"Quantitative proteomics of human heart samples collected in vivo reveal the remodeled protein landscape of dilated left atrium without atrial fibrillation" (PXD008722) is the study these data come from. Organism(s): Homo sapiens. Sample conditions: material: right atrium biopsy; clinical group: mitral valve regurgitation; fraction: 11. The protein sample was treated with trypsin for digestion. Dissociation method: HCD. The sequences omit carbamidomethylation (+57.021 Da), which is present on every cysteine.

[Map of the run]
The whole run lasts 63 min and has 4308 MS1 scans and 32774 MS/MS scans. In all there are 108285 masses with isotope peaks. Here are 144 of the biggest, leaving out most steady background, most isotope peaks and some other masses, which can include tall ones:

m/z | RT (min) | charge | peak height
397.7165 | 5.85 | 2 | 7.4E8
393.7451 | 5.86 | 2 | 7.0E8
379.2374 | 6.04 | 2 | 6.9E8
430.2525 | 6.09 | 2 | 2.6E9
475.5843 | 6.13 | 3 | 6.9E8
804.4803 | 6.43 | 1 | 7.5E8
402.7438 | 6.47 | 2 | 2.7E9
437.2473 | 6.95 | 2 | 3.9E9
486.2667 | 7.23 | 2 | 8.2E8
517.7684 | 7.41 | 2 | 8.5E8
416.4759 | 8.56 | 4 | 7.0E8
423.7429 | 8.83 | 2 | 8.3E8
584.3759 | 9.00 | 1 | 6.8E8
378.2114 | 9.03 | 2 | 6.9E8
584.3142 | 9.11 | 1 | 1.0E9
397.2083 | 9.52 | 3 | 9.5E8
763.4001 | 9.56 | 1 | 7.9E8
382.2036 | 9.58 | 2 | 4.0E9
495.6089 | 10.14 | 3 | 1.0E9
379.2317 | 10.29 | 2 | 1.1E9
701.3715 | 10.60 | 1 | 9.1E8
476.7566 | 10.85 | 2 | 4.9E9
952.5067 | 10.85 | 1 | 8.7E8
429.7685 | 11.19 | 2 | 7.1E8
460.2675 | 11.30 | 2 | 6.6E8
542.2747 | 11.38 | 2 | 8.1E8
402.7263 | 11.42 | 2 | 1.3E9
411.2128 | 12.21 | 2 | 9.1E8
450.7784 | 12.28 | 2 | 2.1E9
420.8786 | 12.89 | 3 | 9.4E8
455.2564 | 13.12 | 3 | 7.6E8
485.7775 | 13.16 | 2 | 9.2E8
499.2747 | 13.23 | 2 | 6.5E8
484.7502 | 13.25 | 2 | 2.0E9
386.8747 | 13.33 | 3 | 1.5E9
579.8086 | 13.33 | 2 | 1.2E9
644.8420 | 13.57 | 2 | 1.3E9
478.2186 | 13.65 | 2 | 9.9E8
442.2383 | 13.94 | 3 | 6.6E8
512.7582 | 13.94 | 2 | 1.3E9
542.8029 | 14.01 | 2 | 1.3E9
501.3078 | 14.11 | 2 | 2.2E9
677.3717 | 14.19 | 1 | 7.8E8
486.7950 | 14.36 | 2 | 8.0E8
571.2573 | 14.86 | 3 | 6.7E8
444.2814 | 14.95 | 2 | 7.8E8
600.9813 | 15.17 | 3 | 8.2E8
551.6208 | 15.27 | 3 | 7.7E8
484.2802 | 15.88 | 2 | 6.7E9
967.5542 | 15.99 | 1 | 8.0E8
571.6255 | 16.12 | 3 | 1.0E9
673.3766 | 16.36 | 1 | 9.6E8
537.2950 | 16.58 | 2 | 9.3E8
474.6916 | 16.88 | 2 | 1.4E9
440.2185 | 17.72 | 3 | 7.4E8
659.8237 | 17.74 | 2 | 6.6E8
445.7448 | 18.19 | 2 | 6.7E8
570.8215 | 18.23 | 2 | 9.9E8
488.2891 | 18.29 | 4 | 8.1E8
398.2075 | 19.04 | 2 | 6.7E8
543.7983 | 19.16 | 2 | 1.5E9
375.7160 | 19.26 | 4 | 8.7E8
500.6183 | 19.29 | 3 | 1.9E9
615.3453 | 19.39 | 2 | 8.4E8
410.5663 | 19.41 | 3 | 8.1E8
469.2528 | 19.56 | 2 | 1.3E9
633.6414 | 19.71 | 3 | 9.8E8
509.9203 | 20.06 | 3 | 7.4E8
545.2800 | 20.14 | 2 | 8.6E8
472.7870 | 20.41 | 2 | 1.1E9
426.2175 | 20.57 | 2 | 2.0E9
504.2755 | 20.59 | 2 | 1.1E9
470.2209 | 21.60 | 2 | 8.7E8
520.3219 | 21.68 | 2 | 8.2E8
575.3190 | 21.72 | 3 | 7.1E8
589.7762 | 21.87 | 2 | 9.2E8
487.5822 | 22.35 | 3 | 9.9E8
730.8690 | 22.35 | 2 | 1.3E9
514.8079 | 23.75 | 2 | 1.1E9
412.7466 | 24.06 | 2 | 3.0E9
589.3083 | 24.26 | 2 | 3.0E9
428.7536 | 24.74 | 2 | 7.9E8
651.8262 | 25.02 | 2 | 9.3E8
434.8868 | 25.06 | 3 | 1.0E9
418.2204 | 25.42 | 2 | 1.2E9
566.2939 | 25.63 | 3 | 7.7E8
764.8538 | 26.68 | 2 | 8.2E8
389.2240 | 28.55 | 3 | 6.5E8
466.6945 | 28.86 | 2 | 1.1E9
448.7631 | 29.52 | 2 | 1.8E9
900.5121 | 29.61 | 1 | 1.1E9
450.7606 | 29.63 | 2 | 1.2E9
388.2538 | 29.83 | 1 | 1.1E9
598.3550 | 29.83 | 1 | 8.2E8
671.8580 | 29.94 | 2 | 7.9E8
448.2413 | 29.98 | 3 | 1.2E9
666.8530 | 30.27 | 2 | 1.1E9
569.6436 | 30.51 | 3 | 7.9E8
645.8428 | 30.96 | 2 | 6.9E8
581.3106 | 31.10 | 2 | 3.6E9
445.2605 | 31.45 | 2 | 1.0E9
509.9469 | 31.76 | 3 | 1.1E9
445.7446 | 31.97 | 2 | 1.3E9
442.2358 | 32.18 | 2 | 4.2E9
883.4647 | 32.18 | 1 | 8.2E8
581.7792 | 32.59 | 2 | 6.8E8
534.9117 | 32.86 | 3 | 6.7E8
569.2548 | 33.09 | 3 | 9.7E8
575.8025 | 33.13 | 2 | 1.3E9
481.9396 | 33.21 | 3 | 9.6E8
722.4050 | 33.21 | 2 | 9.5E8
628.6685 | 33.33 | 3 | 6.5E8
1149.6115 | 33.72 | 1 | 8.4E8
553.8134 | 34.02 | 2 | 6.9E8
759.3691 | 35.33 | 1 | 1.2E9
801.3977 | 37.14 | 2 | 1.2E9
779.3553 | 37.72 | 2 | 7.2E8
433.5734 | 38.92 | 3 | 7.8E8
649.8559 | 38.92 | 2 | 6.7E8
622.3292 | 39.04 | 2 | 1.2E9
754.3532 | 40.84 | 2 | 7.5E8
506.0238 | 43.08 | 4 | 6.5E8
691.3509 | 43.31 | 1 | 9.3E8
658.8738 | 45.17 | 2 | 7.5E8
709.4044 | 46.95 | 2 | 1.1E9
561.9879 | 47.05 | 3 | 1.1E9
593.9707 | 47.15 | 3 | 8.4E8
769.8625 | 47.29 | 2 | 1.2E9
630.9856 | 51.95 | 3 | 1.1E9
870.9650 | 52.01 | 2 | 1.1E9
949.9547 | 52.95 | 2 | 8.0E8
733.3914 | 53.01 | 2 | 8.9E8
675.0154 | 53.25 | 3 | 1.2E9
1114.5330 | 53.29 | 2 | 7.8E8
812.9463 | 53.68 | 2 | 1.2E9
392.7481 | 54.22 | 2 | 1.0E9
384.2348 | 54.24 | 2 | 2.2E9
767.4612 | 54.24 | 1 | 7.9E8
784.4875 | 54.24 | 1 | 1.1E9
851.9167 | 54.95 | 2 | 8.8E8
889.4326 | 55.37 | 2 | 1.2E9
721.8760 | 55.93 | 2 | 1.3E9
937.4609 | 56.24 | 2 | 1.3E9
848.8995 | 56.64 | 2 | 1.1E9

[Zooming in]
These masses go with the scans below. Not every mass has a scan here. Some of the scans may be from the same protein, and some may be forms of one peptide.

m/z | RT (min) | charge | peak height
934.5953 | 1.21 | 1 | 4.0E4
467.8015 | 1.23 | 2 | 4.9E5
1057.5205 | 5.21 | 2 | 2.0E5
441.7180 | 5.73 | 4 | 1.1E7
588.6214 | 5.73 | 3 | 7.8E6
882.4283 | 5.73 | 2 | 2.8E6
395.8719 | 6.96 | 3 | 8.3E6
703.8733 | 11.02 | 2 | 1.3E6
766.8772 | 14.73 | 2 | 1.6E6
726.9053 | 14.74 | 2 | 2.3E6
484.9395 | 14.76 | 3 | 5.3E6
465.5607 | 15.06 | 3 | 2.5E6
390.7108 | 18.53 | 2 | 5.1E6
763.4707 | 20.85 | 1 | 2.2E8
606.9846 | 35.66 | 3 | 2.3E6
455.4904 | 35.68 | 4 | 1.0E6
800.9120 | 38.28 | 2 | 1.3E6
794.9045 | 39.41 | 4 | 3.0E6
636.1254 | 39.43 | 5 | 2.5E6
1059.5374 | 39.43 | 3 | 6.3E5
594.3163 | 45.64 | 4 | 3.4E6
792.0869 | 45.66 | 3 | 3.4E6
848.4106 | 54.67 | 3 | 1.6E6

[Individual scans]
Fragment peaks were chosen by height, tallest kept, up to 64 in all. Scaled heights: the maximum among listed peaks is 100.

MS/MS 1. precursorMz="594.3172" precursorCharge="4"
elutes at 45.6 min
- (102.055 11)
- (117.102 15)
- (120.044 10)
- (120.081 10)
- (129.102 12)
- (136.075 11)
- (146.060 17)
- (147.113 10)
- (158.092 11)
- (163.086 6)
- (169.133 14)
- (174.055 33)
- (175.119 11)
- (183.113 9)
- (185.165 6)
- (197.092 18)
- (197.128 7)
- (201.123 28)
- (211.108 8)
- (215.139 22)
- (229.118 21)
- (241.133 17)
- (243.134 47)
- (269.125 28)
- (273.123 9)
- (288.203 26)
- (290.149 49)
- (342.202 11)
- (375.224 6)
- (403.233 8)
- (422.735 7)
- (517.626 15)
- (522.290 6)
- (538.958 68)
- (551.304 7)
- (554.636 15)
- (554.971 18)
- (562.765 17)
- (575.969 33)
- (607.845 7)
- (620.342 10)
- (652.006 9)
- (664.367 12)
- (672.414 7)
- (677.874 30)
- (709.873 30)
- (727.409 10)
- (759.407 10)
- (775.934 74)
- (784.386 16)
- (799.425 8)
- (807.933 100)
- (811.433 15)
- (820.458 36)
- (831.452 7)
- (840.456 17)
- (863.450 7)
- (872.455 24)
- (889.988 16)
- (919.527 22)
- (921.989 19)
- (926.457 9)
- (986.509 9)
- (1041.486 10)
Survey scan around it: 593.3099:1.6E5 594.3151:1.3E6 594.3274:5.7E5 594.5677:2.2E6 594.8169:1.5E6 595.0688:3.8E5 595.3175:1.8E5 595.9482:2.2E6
Putative IDs:
1. VW[+3.9949]LEVEPVGM[+15.9949]LKEGDRVEIR | 0.90
Source protein: Cell surface glycoprotein MUC18 (MCAM, P43121)
Ion assignments:
175.119 y1
288.203 y2
672.414 y5
422.735 y7 2+
551.304 y9 2+
607.845 y10 2+
709.873 y12 2+
759.407 y13 2+
807.933 y14 2+
538.958 y14 3+
872.455 y15 2+
921.989 y16 2+
986.509 y17 2+
290.149 b2
403.233 b3
158.092 y1-NH3
677.874 y12-CH4SO 2+
727.409 y13-CH4SO 2+
775.934 y14-CH4SO 2+
799.425 y14-NH3 2+
840.456 y15-CH4SO 2+
863.450 y15-H2O 2+
889.988 y16-CH4SO 2+
342.202 internal LEV
102.055 imm. E

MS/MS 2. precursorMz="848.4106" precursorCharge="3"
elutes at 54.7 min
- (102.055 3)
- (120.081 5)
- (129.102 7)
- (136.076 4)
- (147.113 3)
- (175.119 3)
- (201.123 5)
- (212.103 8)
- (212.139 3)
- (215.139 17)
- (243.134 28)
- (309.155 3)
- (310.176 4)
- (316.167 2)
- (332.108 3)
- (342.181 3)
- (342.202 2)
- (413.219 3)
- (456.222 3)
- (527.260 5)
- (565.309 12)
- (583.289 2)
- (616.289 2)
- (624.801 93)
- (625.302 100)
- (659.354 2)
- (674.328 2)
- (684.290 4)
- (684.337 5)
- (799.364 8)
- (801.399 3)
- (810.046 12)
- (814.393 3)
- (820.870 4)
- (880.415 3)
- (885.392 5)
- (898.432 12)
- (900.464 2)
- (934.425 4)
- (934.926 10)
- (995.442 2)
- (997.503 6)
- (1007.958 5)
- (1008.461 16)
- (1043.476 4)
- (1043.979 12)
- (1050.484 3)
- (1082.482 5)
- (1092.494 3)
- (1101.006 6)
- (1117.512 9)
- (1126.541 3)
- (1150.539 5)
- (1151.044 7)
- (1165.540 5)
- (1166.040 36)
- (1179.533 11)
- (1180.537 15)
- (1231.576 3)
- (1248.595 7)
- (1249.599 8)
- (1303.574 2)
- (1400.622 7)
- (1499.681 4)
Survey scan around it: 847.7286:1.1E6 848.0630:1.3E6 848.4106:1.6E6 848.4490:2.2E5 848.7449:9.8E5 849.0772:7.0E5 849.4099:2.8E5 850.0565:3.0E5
Putative IDs:
1. LEVTDDLEKVCNEVVDTCLYK isolated at M+1 | 0.99
Source protein: Protein phosphatase 1A (PPM1A, P35813)
Ion assignments:
147.113 y1
310.176 y2
583.289 y4
684.337 y5
799.364 y6
898.432 y7
997.503 y8
1126.541 y9
1400.622 y11
1499.681 y12
814.393 y13 2+
1050.484 y17 2+
1101.006 y18 2+
1150.539 y19 2+
243.134 b2
342.202 b3
129.102 y1-H2O
880.415 y7-H2O
1092.494 y18-NH3 2+
215.139 a2
332.108 internal TDD
102.055 imm. E
136.076 imm. Y
1151.044 y19 2+ 13C

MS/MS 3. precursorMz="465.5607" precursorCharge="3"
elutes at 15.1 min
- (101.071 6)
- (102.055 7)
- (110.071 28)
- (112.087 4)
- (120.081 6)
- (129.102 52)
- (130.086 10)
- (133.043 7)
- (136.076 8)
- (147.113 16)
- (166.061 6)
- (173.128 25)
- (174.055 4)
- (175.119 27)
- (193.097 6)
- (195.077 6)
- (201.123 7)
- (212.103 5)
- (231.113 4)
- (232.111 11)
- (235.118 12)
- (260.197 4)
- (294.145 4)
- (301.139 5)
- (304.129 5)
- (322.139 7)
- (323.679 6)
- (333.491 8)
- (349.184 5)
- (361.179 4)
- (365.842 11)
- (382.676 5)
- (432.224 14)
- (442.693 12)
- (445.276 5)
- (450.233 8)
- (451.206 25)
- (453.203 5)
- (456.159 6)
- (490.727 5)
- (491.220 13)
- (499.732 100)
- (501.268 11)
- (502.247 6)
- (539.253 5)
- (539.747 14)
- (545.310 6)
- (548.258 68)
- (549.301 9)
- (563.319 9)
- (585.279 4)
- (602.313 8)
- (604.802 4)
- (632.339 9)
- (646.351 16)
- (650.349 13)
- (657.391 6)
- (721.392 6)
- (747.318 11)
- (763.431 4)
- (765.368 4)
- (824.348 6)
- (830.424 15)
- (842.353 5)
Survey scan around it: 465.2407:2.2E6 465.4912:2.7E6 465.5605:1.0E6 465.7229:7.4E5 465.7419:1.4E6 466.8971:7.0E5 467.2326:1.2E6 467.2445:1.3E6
Putative IDs:
1. GAPGAEHEPSLSSR | 0.70
2. something else | 0.30
Source protein: BLOC-1-related complex subunit 6 (BORCS6, Q96GS4), if the peptide is right
Ion assignments:
175.119 y1
349.184 y3
549.301 y5
646.351 y6
323.679 y6 2+
585.279 y11 2+
548.258 y10-NH3 2+
101.071 a2
102.055 imm. E
110.071 imm. H
112.087 imm. R-NH3

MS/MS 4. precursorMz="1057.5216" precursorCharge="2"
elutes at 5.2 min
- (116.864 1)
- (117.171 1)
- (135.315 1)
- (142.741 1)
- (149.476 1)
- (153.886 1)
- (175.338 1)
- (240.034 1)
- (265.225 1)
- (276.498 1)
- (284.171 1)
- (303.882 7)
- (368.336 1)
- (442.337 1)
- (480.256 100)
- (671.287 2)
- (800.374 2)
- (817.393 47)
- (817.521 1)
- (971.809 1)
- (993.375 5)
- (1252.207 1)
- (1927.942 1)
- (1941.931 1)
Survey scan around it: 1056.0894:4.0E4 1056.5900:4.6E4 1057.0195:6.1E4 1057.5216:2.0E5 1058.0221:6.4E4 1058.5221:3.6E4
Putative IDs: unassigned

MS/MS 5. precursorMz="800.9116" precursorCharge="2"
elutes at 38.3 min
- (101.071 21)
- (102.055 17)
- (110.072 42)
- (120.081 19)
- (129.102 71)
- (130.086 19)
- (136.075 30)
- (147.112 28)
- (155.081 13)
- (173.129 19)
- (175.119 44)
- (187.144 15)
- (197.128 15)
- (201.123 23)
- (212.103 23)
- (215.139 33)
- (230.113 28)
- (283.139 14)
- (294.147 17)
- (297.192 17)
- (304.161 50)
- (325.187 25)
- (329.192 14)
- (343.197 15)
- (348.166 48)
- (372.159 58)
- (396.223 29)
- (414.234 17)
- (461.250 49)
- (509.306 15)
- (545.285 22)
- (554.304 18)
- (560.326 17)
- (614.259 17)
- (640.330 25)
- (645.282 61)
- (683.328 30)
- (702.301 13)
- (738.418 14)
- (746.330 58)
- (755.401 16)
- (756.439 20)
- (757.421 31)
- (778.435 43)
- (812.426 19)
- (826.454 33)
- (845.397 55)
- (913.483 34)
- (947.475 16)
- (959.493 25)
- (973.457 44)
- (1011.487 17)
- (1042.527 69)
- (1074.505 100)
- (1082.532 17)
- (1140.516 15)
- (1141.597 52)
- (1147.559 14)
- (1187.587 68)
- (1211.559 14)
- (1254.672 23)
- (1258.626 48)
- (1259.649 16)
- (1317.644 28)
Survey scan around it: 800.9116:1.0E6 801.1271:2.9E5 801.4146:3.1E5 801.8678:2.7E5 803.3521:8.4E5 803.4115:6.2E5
Putative IDs:
1. GATLALTQVTPQ[+0.9840]DER | 0.95
Source protein: Cell surface glycoprotein MUC18 (MCAM, P43121)
Ion assignments:
175.119 y1
304.161 y2
645.282 y5
746.330 y6
845.397 y7
973.457 y8
1074.505 y9
1187.587 y10
1258.626 y11
230.113 b3
343.197 b4
414.234 b5
212.103 b3-H2O
325.187 b4-H2O
396.223 b5-H2O
509.306 b6-H2O
738.418 b8-H2O
101.071 a2
102.055 imm. E

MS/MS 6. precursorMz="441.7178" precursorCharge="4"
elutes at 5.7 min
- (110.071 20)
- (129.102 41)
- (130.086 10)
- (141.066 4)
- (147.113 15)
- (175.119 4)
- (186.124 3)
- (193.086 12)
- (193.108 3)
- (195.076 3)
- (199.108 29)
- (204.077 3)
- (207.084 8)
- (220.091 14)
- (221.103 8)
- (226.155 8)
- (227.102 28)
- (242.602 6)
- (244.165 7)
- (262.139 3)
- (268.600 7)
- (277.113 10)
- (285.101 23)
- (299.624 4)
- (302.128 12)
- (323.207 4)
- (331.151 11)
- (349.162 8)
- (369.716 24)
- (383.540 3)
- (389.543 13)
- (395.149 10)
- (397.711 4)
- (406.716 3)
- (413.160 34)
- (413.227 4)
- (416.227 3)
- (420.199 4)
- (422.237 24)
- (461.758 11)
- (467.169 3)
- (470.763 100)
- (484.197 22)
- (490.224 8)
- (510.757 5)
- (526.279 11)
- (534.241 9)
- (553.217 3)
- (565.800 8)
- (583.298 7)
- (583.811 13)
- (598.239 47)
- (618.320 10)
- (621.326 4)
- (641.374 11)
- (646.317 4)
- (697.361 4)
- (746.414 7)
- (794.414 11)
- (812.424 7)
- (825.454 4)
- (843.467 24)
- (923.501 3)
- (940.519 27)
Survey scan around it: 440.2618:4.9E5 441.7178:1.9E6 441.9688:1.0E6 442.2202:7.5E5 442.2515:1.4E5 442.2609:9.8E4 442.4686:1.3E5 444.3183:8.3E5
Putative IDs:
1. HM[+15.9949]QANPEPPKKNNDK | 0.99
Source protein: Ras suppressor protein 1 (RSU1, Q15404)
Ion assignments:
147.113 y1
262.139 y2
490.224 y4
618.320 y5
746.414 y6
843.467 y7
422.237 y7 2+
940.519 y8
470.763 y8 2+
583.811 y10 2+
389.543 y10 3+
285.101 b2
413.160 b3
207.084 b3 2+
484.197 b4
242.602 b4 2+
598.239 b5
299.624 b5 2+
129.102 y1-H2O
130.086 y1-NH3
825.454 y7-H2O
413.227 y7-H2O 2+
923.501 y8-NH3
461.758 y8-H2O 2+
526.279 y9-H2O 2+
221.103 b2-CH4SO
349.162 b3-CH4SO
395.149 b3-H2O
420.199 b4-CH4SO
467.169 b4-NH3
534.241 b5-CH4SO
199.108 internal PE-CO
226.155 internal PK
227.102 internal PE
323.207 internal PPK
697.361 internal PKKNND
110.071 imm. H

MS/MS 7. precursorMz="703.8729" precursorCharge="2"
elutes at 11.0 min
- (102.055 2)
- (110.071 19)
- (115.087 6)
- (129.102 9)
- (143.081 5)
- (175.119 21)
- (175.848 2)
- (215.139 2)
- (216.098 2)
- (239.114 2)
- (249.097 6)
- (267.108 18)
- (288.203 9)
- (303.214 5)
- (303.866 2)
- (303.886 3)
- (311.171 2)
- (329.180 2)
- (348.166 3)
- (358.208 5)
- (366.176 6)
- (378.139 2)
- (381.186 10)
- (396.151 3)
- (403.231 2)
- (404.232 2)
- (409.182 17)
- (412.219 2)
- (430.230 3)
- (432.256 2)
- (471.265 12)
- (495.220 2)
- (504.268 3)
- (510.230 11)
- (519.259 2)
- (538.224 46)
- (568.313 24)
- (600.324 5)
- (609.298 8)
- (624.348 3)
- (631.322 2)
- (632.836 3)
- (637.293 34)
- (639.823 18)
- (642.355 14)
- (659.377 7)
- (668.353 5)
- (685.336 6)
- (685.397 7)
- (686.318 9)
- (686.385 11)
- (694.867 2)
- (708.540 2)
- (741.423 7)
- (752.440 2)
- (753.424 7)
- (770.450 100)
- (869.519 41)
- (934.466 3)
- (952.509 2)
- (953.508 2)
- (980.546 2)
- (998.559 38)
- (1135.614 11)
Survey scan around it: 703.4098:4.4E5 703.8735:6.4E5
Putative IDs:
1. AAEHEVPLQERK | 0.99
Source protein: RAB11-binding protein RELCH (RELCH, Q9P260)
Ion assignments:
303.214 y2
432.256 y3
770.450 y6
869.519 y7
998.559 y8
1135.614 y9
568.313 y9 2+
632.836 y10 2+
668.353 y11 2+
143.081 b2
409.182 b4
538.224 b5
637.293 b6
129.102 y1-H2O
752.440 y6-H2O
753.424 y6-NH3
980.546 y8-H2O
115.087 a2
381.186 a4
510.230 a5
609.298 a6
694.867 p-H2O 2+
239.114 internal EH-CO
249.097 internal EH-H2O
267.108 internal EH
348.166 internal HEV-H2O
366.176 internal HEV
378.139 internal EHE-H2O
396.151 internal EHE
495.220 internal EHEV
624.348 internal PLQER
102.055 imm. E
110.071 imm. H

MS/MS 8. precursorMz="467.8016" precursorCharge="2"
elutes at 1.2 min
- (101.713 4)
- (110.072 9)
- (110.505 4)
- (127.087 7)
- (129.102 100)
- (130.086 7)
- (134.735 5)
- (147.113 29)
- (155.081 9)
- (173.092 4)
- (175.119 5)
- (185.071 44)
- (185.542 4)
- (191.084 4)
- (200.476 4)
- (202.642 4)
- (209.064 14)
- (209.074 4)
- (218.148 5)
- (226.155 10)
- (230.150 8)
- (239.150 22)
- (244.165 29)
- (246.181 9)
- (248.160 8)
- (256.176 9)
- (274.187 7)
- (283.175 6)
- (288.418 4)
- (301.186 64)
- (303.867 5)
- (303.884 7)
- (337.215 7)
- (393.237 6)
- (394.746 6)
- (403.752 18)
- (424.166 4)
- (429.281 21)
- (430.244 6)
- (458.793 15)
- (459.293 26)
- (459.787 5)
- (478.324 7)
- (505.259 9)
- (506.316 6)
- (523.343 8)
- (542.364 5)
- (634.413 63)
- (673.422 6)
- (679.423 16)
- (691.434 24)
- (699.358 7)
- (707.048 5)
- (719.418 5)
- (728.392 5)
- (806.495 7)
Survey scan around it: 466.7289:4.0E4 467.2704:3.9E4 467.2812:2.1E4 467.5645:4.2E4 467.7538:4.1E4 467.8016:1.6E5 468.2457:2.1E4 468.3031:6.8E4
Putative IDs:
1. VRHIKGPK | 0.99
Source protein: Translational activator of cytochrome c oxidase 1 (TACO1, Q9BSH4)
Ion assignments:
147.113 y1
244.165 y2
301.186 y3
429.281 y4
542.364 y5
679.423 y6
256.176 b2
393.237 b3
506.316 b4
634.413 b5
691.434 b6
394.746 b7 2+
129.102 y1-H2O
130.086 y1-NH3
226.155 y2-H2O
283.175 y3-H2O
239.150 b2-NH3
673.422 b6-H2O
337.215 b6-H2O 2+
478.324 a4
458.793 p-H2O 2+
127.087 internal GP-CO
155.081 internal GP
110.072 imm. H

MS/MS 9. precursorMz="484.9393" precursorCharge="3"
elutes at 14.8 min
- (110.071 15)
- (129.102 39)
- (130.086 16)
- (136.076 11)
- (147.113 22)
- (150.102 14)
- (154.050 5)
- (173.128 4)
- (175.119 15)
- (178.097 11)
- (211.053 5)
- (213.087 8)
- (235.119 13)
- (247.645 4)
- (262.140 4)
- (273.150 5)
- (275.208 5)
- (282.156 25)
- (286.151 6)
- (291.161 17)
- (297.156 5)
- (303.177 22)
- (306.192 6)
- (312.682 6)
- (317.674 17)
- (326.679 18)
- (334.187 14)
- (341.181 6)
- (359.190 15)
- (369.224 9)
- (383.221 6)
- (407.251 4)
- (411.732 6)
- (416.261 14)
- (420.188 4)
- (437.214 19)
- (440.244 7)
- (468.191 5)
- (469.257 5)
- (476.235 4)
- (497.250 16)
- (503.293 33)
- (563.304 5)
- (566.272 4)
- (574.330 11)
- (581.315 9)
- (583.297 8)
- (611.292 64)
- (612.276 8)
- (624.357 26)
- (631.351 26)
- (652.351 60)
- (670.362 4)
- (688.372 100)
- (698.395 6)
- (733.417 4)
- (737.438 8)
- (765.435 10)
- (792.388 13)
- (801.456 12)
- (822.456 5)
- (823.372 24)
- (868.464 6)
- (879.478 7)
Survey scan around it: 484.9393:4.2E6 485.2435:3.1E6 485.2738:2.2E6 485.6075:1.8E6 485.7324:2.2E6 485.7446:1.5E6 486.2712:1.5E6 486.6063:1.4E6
Putative IDs:
1. LRHSSALGGASLGAR | 0.99
Source protein: N-acetyl-D-glucosamine kinase (NAGK, Q9UJ70)
Ion assignments:
175.119 y1
303.177 y3
416.261 y4
503.293 y5
574.330 y6
631.351 y7
688.372 y8
801.456 y9
670.362 y14 2+
407.251 b3
247.645 b4 2+
581.315 b5
291.161 b5 2+
652.351 b6
326.679 b6 2+
765.435 b7
383.221 b7 2+
822.456 b8
411.732 b8 2+
879.478 b9
440.244 b9 2+
286.151 y3-NH3
563.304 b5-H2O
282.156 b5-H2O 2+
317.674 b6-H2O 2+
624.357 a6
737.438 a7
359.190 internal SSAL
110.071 imm. H

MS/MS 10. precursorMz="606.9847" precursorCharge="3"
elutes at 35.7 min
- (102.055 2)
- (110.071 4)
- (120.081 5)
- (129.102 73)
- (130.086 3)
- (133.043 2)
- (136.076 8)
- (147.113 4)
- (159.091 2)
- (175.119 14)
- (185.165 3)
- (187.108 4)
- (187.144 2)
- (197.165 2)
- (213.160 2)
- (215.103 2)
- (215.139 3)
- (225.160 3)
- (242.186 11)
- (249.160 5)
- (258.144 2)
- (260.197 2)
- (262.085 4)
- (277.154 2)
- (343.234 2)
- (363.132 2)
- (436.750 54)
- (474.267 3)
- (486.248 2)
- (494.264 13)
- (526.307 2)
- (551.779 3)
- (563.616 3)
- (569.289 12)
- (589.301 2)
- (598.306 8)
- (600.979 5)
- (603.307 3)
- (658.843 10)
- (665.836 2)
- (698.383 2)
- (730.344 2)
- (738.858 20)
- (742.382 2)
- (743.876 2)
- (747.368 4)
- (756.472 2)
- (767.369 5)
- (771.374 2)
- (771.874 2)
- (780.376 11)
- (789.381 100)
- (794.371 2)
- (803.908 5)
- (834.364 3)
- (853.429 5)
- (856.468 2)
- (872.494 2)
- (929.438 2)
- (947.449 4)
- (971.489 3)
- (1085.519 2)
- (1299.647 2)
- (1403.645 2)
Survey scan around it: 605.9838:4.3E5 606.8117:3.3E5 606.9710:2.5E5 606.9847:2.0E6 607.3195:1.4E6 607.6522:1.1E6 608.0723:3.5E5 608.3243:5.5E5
Putative IDs:
1. LKTCTLDDLREGIER | 0.99
Source protein: Intermembrane lipid transfer protein VPS13C (VPS13C, Q709C8)
Ion assignments:
175.119 y1
474.267 y4
603.307 y5
872.494 y7
436.750 y7 2+
494.264 y8 2+
551.779 y9 2+
658.843 y11 2+
738.858 y12 2+
789.381 y13 2+
853.429 y14 2+
569.289 y14 3+
242.186 b2
343.234 b3
947.449 b8
742.382 y6-NH3
1085.519 y9-NH3
1299.647 y11-NH3
730.344 y12-NH3 2+
780.376 y13-H2O 2+
225.160 b2-NH3
929.438 b8-H2O
600.979 p-H2O 3+
187.144 internal TL-CO
215.139 internal TL
262.085 internal TC
363.132 internal TCT
102.055 imm. E
133.043 imm. C(cam)

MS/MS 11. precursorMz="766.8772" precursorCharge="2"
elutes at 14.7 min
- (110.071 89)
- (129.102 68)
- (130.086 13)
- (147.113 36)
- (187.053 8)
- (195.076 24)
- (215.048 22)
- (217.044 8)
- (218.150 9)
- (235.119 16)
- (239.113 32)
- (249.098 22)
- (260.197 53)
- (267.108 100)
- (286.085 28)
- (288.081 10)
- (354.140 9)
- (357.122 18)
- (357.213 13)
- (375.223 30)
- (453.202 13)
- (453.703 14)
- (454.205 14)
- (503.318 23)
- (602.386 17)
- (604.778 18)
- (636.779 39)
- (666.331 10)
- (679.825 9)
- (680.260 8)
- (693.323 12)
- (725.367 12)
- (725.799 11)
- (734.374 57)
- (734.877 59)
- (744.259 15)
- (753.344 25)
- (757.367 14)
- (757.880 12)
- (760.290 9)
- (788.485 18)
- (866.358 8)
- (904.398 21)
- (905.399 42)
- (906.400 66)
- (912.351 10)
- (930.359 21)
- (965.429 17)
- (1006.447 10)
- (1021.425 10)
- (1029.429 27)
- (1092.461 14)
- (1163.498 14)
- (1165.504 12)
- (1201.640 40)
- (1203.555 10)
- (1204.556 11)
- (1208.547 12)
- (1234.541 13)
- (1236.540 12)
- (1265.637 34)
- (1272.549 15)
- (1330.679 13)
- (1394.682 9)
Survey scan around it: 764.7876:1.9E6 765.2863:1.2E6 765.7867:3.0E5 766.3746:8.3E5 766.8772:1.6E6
Putative IDs:
1. HESQM[+15.9949]DSVVKDLK isolated at M+1 | 0.99
Source protein: Receptor expression-enhancing protein 5 (REEP5, Q00765)
Ion assignments:
147.113 y1
260.197 y2
375.223 y3
503.318 y4
602.386 y5
788.485 y7
1265.637 y11
1394.682 y12
267.108 b2
354.140 b3
744.259 b6
930.359 b8
1029.429 b9
1272.549 b11
636.779 b11 2+
693.323 b12 2+
129.102 y1-H2O
130.086 y1-NH3
357.213 y3-H2O
1201.640 y11-CH4SO
1330.679 y12-CH4SO
249.098 b2-H2O
680.260 b6-CH4SO
866.358 b8-CH4SO
912.351 b8-H2O
965.429 b9-CH4SO
1208.547 b11-CH4SO
239.113 a2
734.374 p-CH4SO 2+
757.367 p-H2O 2+
110.071 imm. H
734.877 p-CH4SO 2+ 13C

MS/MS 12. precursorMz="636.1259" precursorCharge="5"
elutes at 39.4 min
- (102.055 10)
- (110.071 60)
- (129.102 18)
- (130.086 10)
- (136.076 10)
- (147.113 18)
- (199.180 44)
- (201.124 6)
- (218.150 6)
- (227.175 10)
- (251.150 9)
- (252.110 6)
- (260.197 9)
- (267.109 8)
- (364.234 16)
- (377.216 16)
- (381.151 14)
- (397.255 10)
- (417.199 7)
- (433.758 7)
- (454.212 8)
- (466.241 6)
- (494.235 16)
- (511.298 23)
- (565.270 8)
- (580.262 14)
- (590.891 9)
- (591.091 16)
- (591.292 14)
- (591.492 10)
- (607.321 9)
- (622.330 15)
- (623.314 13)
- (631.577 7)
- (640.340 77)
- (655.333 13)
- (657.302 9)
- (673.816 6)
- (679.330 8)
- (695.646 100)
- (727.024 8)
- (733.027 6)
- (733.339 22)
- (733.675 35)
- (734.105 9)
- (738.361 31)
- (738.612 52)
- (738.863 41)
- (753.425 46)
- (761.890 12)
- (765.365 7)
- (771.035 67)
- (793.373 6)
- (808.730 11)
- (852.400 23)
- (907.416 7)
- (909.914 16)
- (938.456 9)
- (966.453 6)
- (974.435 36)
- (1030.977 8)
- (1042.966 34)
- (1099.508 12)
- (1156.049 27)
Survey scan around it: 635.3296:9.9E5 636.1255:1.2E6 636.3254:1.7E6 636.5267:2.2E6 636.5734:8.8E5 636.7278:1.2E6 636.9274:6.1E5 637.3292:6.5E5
Putative IDs:
1. LIHEDGIIRPYDRQESEGSDLLENHIK | 0.90
Source protein: Intermembrane lipid transfer protein VPS13C (VPS13C, Q709C8)
Ion assignments:
147.113 y1
260.197 y2
397.255 y3
511.298 y4
640.340 y5
753.425 y6
377.216 y6 2+
433.758 y7 2+
938.456 y24 3+
590.891 y25 5+
227.175 b2
364.234 b3
1156.049 b20 2+
771.035 b20 3+
808.730 b21 3+
129.102 y1-H2O
130.086 y1-NH3
622.330 y5-H2O
623.314 y5-NH3
199.180 a2
251.150 internal IH
252.110 internal NH
267.109 internal HE
381.151 internal ENH
494.235 internal LENH
102.055 imm. E
110.071 imm. H
136.076 imm. Y
591.091 y25 5+ 13C
591.292 y25 5+ 13C2
591.492 y25 5+ 13C3

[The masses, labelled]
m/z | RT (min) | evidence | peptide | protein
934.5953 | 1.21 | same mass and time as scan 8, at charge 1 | VRHIKGPK | TACO1
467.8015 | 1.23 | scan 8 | VRHIKGPK | TACO1
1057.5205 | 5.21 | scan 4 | unknown | -
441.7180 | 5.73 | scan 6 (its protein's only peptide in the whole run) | HM[+15.9949]QANPEPPKKNNDK | RSU1 (rests on one peptide)
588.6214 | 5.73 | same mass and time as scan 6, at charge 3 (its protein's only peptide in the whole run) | HM[+15.9949]QANPEPPKKNNDK | RSU1 (rests on one peptide)
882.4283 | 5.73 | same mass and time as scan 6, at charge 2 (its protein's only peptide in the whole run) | HM[+15.9949]QANPEPPKKNNDK | RSU1 (rests on one peptide)
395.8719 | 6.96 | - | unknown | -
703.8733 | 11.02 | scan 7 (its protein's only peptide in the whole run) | AAEHEVPLQERK | RELCH (rests on one peptide)
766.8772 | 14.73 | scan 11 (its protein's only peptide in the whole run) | HESQM[+15.9949]DSVVKDLK isolated at M+1 | REEP5 (rests on one peptide)
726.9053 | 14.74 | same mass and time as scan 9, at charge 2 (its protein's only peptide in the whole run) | LRHSSALGGASLGAR | NAGK (rests on one peptide)
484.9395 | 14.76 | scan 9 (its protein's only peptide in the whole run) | LRHSSALGGASLGAR | NAGK (rests on one peptide)
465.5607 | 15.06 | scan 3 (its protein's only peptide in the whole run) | GAPGAEHEPSLSSR (uncertain) | BORCS6, if the peptide is right (rests on one peptide)
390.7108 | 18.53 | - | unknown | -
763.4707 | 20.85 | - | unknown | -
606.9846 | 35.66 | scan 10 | LKTCTLDDLREGIER | VPS13C
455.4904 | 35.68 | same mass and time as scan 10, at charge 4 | LKTCTLDDLREGIER | VPS13C
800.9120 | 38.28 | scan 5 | GATLALTQVTPQ[+0.9840]DER | MCAM
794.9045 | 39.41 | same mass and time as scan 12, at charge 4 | LIHEDGIIRPYDRQESEGSDLLENHIK | VPS13C
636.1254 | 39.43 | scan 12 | LIHEDGIIRPYDRQESEGSDLLENHIK | VPS13C
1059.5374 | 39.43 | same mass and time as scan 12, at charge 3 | LIHEDGIIRPYDRQESEGSDLLENHIK | VPS13C
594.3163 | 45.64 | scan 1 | VW[+3.9949]LEVEPVGM[+15.9949]LKEGDRVEIR | MCAM
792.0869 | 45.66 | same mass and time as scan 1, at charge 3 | VW[+3.9949]LEVEPVGM[+15.9949]LKEGDRVEIR | MCAM
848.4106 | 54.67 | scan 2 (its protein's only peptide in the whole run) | LEVTDDLEKVCNEVVDTCLYK isolated at M+1 | PPM1A (rests on one peptide)

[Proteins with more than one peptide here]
- Scans 1 and 5: 2 peptides of Cell surface glycoprotein MUC18 (MCAM, P43121). These scans cover residues 98-112 and 252-271 of its 646 residues.
- Scans 10 and 12: 2 peptides of Intermembrane lipid transfer protein VPS13C (VPS13C, Q709C8). These scans cover residues 1995-2009 and 3599-3625 of its 3753 residues.